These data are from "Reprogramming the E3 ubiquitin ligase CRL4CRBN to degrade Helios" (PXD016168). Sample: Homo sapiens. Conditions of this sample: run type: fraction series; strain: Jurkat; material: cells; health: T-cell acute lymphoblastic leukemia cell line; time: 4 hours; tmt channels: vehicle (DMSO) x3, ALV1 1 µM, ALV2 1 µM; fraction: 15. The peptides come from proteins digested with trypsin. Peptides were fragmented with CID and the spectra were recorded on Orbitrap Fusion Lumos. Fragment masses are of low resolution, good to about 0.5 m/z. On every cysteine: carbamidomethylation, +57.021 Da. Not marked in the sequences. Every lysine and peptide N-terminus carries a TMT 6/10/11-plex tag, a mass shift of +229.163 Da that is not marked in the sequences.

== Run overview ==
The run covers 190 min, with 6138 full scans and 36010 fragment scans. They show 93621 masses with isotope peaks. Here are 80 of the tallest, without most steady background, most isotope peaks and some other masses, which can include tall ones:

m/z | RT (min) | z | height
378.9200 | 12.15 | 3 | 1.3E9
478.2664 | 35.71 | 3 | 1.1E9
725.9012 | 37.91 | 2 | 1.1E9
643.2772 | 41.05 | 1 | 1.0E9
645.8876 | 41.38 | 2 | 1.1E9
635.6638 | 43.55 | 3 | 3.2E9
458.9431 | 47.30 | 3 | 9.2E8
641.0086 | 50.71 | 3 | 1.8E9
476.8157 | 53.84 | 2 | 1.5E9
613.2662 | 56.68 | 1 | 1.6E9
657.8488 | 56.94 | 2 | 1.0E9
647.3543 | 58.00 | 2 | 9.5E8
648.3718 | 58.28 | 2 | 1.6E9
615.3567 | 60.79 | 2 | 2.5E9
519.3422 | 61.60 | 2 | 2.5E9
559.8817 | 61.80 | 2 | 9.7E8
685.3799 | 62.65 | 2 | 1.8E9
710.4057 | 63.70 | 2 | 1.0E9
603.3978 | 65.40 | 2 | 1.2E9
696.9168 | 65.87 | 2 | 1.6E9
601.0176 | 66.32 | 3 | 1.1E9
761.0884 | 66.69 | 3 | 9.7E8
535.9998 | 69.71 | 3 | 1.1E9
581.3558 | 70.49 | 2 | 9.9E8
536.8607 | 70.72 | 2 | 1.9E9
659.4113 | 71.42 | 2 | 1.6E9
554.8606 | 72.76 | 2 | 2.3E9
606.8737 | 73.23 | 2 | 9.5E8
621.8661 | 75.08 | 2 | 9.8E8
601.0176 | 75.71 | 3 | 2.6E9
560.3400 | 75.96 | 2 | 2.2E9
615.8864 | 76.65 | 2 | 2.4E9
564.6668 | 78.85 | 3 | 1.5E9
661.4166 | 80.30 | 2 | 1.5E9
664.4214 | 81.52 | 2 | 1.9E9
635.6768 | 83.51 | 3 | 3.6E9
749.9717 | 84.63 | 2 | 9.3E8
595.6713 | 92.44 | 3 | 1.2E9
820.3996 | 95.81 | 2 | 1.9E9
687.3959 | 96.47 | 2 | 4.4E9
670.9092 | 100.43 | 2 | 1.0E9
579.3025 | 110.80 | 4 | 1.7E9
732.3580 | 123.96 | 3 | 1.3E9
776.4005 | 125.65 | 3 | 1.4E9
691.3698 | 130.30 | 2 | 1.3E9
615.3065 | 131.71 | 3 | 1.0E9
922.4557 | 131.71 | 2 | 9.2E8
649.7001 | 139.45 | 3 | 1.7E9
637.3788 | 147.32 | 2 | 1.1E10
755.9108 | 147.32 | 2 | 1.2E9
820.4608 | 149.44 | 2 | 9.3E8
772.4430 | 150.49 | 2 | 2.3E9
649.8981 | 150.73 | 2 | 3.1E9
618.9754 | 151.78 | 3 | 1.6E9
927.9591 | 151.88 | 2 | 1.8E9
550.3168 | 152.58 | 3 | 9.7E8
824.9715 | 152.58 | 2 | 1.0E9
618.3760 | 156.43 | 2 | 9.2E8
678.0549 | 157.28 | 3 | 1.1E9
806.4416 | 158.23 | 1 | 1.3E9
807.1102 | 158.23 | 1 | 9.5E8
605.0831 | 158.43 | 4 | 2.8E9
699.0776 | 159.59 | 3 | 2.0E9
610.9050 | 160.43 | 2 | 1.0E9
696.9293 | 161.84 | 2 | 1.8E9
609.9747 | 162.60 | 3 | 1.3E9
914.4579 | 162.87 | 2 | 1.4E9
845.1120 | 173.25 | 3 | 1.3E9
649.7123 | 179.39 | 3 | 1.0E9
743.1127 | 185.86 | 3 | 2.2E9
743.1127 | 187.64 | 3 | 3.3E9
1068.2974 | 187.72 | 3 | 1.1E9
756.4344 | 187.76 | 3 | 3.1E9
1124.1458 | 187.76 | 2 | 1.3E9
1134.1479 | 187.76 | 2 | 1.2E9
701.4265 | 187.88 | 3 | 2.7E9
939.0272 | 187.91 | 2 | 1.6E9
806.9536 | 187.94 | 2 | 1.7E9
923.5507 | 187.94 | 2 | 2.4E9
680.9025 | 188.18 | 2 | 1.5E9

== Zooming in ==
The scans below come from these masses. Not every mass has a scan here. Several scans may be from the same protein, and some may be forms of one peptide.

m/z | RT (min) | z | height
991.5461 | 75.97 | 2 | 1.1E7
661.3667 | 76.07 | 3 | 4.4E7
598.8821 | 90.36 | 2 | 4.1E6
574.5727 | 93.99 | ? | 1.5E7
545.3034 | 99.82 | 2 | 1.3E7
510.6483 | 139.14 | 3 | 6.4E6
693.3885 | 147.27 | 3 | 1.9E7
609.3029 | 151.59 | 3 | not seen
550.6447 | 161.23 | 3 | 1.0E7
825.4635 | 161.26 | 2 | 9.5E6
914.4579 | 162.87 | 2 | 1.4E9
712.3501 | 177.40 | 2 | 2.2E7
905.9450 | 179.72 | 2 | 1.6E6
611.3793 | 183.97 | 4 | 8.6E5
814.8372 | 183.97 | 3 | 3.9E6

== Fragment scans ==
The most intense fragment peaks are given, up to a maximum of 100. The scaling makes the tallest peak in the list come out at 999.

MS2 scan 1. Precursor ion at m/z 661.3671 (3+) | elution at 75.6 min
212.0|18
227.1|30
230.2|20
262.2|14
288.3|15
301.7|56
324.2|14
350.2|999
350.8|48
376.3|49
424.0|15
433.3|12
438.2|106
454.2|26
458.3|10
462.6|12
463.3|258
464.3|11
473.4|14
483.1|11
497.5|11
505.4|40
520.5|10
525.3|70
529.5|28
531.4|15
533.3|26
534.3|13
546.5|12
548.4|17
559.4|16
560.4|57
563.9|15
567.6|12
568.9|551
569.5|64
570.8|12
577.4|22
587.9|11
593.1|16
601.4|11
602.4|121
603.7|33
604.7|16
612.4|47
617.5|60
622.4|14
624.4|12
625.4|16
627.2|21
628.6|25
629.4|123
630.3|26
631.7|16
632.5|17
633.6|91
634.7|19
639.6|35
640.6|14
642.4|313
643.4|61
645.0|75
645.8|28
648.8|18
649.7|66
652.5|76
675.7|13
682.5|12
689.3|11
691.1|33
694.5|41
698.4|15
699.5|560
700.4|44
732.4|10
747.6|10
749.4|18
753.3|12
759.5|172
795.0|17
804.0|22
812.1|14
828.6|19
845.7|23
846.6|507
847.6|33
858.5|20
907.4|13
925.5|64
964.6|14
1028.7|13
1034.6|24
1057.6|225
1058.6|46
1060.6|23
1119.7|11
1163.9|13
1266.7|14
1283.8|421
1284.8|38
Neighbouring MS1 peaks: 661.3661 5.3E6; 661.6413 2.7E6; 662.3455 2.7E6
Peaks accounted for: 376.3 -> y1, 505.4 -> y2, 602.4 -> y3, 699.5 -> y4, 350.2 -> y4++, 568.9 -> y8++, 612.4 -> y9++, 759.5 -> b5, 846.6 -> b6, 1057.6 -> b8, 529.5 -> b8++, 1283.8 -> b10, 691.1 -> b11++, 804.0 -> b13++, 633.6 -> b10-H2O++, 463.3 -> y6++ or b7-H2O++, 642.4 -> b10++ or b4-H2O, 700.4 -> y4 M+1, 847.6 -> b6 M+1, 1058.6 -> b8 M+1, 1284.8 -> b10 M+1
First choice: TSLEVSPNPEPPEK, probability 0.99

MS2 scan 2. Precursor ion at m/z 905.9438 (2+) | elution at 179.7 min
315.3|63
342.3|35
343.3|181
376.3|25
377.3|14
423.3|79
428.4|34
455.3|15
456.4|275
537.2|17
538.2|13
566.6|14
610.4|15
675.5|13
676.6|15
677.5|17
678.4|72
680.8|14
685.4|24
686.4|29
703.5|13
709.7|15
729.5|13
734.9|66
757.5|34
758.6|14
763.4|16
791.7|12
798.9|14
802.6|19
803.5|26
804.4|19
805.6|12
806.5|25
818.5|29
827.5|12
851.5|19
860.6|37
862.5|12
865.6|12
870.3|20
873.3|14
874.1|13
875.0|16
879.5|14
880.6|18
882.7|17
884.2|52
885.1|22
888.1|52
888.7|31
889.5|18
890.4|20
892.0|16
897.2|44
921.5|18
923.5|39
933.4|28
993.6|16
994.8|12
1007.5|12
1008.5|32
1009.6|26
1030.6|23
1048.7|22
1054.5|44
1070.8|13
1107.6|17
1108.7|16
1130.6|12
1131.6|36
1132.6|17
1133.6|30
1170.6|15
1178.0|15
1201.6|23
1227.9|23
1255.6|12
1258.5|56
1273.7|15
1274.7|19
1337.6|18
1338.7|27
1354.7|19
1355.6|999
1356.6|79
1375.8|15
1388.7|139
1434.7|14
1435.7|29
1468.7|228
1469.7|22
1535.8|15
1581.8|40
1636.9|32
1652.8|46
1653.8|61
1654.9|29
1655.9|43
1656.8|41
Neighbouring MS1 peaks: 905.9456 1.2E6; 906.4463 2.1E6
Peaks accounted for: 423.3 -> y3, 923.5 -> y8, 1054.5 -> y9, 1201.6 -> y10, 1258.5 -> y11, 1355.6 -> y12, 678.4 -> y12++, 1468.7 -> y13, 734.9 -> y13++, 343.3 -> b1, 456.4 -> b2, 757.5 -> b5, 1048.7 -> b7, 1388.7 -> b11, 1636.9 -> b13, 1338.7 -> y12-NH3, 1030.6 -> b7-H2O, 315.3 -> a1, 428.4 -> a2, 860.6 -> a6, 1131.6 -> a8, 758.6 -> b5 M+1, 1356.6 -> y12 M+1, 1469.7 -> y13 M+1
First choice: IIPGFMCQ[Ammonia-loss]GGDFTR, probability 0.70

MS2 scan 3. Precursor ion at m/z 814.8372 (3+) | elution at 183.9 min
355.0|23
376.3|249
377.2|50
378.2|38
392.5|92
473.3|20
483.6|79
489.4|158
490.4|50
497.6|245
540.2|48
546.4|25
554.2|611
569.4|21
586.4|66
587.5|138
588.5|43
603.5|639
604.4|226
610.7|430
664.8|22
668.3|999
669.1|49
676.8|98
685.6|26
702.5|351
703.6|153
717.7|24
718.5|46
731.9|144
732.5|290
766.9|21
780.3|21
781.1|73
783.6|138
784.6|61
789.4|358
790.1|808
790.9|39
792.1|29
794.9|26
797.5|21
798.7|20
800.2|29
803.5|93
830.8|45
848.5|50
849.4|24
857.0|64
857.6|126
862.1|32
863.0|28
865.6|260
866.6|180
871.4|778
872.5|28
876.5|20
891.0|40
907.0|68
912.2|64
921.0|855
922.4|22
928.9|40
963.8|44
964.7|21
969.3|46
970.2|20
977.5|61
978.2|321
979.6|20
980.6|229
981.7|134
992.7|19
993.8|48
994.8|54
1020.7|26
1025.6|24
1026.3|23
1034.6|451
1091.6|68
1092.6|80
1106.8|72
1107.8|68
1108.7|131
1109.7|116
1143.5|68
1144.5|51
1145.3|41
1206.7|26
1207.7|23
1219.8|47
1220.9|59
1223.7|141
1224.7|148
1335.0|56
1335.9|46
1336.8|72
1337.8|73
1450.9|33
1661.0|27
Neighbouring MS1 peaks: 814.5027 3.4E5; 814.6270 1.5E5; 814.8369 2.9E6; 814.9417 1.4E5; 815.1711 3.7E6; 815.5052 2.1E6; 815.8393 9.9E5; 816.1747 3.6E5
Peaks accounted for: 376.3 -> y1, 489.4 -> y2, 603.5 -> y3, 702.5 -> y4, 865.6 -> y5, 980.6 -> y6, 1108.7 -> y7, 1223.7 -> y8, 1336.8 -> y9, 830.8 -> y12++, 587.5 -> b1, 783.6 -> b3, 392.5 -> b3++, 993.8 -> b5, 497.6 -> b5++, 1106.8 -> b6, 554.2 -> b6++, 1219.8 -> b7, 610.7 -> b7++, 1335.0 -> b8, 668.3 -> b8++, 731.9 -> b9++, 789.4 -> b10++, 871.4 -> b11++, 921.0 -> b12++, 1034.6 -> b14++, 586.4 -> y3-NH3, 848.5 -> y5-NH3, 1091.6 -> y7-NH3, 377.2 -> y1 M+1, 490.4 -> y2 M+1, 588.5 -> b1 M+1, 604.4 -> y3 M+1, 703.6 -> y4 M+1, 784.6 -> b3 M+1, 849.4 -> y5-NH3 M+1, 866.6 -> y5 M+1, 981.7 -> y6 M+1, 1109.7 -> y7 M+1, 1335.9 -> b8 M+1, 1337.8 -> y9 M+1
First choice: KPVPLLLDQDYVNLK, probability 0.99

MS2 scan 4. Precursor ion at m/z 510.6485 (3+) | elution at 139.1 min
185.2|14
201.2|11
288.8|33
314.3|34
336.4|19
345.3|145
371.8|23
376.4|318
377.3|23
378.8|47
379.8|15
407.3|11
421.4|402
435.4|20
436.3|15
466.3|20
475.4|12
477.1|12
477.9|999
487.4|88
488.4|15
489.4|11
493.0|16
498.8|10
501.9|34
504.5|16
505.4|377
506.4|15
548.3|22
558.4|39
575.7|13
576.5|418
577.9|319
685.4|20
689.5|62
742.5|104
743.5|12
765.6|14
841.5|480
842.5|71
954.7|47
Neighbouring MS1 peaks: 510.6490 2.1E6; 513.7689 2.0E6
Peaks accounted for: 376.4 -> y1, 505.4 -> y2, 576.5 -> y3, 288.8 -> y3++, 689.5 -> y4, 345.3 -> y4++, 742.5 -> b5, 371.8 -> b5++, 841.5 -> b6, 421.4 -> b6++, 954.7 -> b7, 477.9 -> b7++, 577.9 -> b9++, 487.4 -> y2-H2O, 558.4 -> y3-H2O, 377.3 -> y1 M+1, 488.4 -> y2-H2O M+1, 506.4 -> y2 M+1, 743.5 -> b5 M+1, 842.5 -> b6 M+1
First choice: NLDIGVLAEK, probability 0.99

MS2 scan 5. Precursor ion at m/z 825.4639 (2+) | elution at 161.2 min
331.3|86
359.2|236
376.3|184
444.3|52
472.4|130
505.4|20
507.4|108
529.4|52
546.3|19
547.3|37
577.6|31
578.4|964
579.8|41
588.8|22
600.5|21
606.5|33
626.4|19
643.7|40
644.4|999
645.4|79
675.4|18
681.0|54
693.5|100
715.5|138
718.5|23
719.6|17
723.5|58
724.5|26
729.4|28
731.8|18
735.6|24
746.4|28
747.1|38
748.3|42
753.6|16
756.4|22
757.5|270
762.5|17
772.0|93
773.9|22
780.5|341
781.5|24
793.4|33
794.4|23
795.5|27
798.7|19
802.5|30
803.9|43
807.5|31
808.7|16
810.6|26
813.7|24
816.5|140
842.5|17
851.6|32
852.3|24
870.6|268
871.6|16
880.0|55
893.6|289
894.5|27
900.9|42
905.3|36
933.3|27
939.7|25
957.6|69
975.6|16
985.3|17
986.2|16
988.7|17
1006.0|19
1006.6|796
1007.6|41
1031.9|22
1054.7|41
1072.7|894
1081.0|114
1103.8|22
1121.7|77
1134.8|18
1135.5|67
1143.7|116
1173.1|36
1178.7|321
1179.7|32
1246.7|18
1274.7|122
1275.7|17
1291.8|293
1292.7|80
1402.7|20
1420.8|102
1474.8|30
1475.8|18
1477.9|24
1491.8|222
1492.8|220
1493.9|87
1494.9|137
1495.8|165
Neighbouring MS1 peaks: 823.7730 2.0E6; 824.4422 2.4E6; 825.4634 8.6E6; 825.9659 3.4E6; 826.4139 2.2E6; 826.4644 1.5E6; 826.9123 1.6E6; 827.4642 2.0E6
Peaks accounted for: 376.3 -> y1, 507.4 -> y2, 578.4 -> y3, 693.5 -> y4, 780.5 -> y5, 893.6 -> y6, 1006.6 -> y7, 1121.7 -> y8, 1178.7 -> y9, 1291.8 -> y10, 359.2 -> b1, 472.4 -> b2, 529.4 -> b3, 644.4 -> b4, 757.5 -> b5, 870.6 -> b6, 957.6 -> b7, 1072.7 -> b8, 1143.7 -> b9, 1274.7 -> b10, 1103.8 -> y8-H2O, 626.4 -> b4-H2O, 939.7 -> b7-H2O, 1054.7 -> b8-H2O, 331.3 -> a1, 444.3 -> a2, 816.5 -> precursor-H2O++, 645.4 -> b4 M+1, 781.5 -> y5 M+1, 871.6 -> b6 M+1, 894.5 -> y6 M+1, 1007.6 -> y7 M+1, 1179.7 -> y9 M+1, 1275.7 -> b10 M+1, 1292.7 -> y10 M+1
First choice: EIGN[Deamidated]IISDAMK, probability 0.99

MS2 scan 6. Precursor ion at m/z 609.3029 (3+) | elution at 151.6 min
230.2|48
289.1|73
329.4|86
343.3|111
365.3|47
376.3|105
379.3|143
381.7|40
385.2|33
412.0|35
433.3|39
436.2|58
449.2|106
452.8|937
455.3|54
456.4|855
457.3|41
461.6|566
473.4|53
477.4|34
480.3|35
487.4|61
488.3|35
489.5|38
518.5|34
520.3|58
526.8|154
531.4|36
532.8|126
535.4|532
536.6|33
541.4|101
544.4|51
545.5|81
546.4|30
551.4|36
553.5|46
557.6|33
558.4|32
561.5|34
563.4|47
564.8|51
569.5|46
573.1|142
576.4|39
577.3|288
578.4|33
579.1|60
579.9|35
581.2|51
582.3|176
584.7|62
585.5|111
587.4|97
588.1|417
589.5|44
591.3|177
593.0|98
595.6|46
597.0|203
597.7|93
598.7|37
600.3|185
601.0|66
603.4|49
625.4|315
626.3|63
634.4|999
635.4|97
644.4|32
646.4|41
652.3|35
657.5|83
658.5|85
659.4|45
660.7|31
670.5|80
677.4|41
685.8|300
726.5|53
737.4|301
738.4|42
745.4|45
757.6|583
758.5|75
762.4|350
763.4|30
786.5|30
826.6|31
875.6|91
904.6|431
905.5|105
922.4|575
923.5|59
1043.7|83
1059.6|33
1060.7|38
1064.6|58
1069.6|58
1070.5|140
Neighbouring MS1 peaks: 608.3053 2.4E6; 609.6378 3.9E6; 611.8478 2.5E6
Peaks accounted for: no ion series assigned
First choice: no confident match

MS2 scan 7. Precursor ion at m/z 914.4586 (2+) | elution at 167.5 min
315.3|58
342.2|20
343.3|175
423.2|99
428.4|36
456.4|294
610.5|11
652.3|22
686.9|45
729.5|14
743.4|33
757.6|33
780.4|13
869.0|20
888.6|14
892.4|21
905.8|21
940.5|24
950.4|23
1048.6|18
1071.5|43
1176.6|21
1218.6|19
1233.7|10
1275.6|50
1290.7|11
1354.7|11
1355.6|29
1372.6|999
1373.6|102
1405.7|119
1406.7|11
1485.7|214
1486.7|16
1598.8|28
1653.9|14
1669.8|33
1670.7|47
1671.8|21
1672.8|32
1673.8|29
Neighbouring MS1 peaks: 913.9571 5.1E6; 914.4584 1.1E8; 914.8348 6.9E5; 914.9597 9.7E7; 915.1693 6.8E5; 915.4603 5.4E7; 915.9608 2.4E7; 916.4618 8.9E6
Peaks accounted for: 423.2 -> y3, 652.3 -> y6, 780.4 -> y7, 940.5 -> y8, 1071.5 -> y9, 1275.6 -> y11, 1372.6 -> y12, 686.9 -> y12++, 1485.7 -> y13, 743.4 -> y13++, 343.3 -> b1, 456.4 -> b2, 610.5 -> b4, 757.6 -> b5, 888.6 -> b6, 1048.6 -> b7, 1176.6 -> b8, 1233.7 -> b9, 1290.7 -> b10, 1405.7 -> b11, 1653.9 -> b13, 1354.7 -> y12-H2O, 1355.6 -> y12-NH3, 315.3 -> a1, 428.4 -> a2, 729.5 -> a5, 1373.6 -> y12 M+1, 1406.7 -> b11 M+1, 1486.7 -> y13 M+1
First choice: IIPGFMCQGGDFTR, probability 0.99

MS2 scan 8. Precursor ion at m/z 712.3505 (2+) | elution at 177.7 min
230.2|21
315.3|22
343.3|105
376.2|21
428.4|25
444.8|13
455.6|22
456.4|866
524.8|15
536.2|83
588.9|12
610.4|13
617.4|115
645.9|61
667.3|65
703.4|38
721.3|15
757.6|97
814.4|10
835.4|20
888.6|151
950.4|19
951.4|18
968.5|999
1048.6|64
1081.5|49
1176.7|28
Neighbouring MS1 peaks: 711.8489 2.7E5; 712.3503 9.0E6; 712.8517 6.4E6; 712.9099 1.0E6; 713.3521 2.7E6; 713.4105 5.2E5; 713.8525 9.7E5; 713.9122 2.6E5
Relative to scan 7, this peptide measures about 404.22 Da lighter. The peaks in common include that scan's b1, b2, b4, b5, b6, b7 and b8. Shifted by that mass: that scan's y7 to 376.2 (y4 here), y8 to 536.2 (y5 here), y9 to 667.3 (y6 here), y12 to 968.5 (y9 here), y13 to 1081.5 (y10 here).
Peaks accounted for: 376.2 -> y4, 536.2 -> y5, 667.3 -> y6, 968.5 -> y9, 1081.5 -> y10, 343.3 -> b1, 456.4 -> b2, 610.4 -> b4, 757.6 -> b5, 888.6 -> b6, 1048.6 -> b7, 1176.7 -> b8, 230.2 -> y3-H2O, 950.4 -> y9-H2O, 315.3 -> a1, 428.4 -> a2, 703.4 -> precursor-H2O++
First choice: IIPGFMCQGGD, probability 0.99

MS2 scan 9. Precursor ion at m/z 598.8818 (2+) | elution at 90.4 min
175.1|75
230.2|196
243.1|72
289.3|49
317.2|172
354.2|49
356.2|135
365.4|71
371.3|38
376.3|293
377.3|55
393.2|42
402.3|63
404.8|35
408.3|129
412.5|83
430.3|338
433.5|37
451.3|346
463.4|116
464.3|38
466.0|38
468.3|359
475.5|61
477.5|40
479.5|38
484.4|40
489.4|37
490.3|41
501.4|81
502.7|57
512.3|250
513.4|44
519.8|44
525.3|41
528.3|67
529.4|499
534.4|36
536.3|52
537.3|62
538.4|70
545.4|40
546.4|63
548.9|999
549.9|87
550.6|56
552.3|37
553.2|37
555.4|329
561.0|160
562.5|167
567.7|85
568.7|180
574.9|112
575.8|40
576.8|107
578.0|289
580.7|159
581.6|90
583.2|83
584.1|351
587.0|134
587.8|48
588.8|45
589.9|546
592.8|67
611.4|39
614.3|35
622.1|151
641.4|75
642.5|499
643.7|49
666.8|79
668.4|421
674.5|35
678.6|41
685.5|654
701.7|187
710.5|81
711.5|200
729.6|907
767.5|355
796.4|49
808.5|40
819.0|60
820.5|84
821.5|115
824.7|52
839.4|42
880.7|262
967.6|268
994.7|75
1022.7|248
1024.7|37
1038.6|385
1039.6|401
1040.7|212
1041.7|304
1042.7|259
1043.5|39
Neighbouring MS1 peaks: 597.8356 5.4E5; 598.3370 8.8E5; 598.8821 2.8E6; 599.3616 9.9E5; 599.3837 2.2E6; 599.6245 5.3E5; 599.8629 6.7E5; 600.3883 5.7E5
Peaks accounted for: 175.1 -> y1, 371.3 -> y3, 468.3 -> y4, 555.4 -> y5, 668.4 -> y6, 767.5 -> y7, 880.7 -> y8, 317.2 -> b1, 430.3 -> b2, 529.4 -> b3, 642.5 -> b4, 729.6 -> b5, 1022.7 -> b8, 537.3 -> y5-H2O, 538.4 -> y5-NH3, 412.5 -> b2-H2O, 711.5 -> b5-H2O, 808.5 -> b6-H2O, 289.3 -> a1, 402.3 -> a2, 501.4 -> a3, 994.7 -> a8, 589.9 -> precursor-H2O++, 643.7 -> b4 M+1
First choice: SLVISPPVR, probability 0.99

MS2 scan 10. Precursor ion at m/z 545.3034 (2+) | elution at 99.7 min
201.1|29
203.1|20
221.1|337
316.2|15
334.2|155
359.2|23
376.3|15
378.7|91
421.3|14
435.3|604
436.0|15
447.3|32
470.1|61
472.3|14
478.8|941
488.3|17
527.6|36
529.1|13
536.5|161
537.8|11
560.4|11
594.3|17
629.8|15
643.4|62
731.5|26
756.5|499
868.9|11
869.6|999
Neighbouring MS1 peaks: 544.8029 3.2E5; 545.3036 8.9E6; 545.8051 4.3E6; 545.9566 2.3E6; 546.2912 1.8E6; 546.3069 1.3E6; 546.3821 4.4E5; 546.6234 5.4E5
Compared with scan 5, the neutral mass is about 560.32 Da lighter. The peaks in common include that scan's b1 and b2. Moved by the same mass: that scan's y10 to 731.5 (y7 here).
Peaks accounted for: 221.1 -> y2, 334.2 -> y3, 447.3 -> y4, 731.5 -> y7, 359.2 -> b1, 472.3 -> b2, 643.4 -> b4, 756.5 -> b5, 869.6 -> b6, 203.1 -> y2-H2O, 536.5 -> precursor-H2O++
First choice: EIGNIISD, probability 0.99

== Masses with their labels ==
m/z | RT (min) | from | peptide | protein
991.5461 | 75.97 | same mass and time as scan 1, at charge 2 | TSLEVSPNPEPPEK | BIN2
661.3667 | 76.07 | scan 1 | TSLEVSPNPEPPEK | BIN2
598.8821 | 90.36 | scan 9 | SLVISPPVR | BIN2
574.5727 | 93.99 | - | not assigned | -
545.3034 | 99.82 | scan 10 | EIGNIISD | HSPD1
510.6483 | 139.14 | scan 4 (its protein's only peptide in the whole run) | NLDIGVLAEK | MMS22L (rests on one peptide)
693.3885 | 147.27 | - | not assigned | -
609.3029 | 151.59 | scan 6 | not assigned | -
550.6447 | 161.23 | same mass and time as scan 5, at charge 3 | EIGN[Deamidated]IISDAMK | HSPD1
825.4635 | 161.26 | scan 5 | EIGN[Deamidated]IISDAMK | HSPD1
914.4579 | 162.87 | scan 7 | IIPGFMCQGGDFTR | PPIA (or a close relative)
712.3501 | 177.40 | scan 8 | IIPGFMCQGGD | PPIA (or a close relative)
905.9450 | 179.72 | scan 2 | IIPGFMCQ[Ammonia-loss]GGDFTR (uncertain) | PPIA (or a close relative), if the peptide is right
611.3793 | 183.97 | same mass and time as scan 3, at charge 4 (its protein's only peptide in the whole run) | KPVPLLLDQDYVNLK | CCNL2 (rests on one peptide)
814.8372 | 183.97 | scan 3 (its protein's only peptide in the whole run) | KPVPLLLDQDYVNLK | CCNL2 (rests on one peptide)

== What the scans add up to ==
- Scans 1 and 9: 2 peptides of Bridging integrator 2 (BIN2, Q9UBW5). These scans cover residues 259-267 and 461-474 of its 565 residues.
- Scans 5 and 10: 2 peptides of 60 kDa heat shock protein, mitochondrial (HSPD1, P10809). These scans cover residues 181-191 of its 573 residues.
- Scans 7 and 8: 2 peptides of Peptidyl-prolyl cis-trans isomerase A (PPIA, P62937). These scans cover residues 56-69 of its 165 residues. Each could also come from a close relative. Scan 2 may belong here too.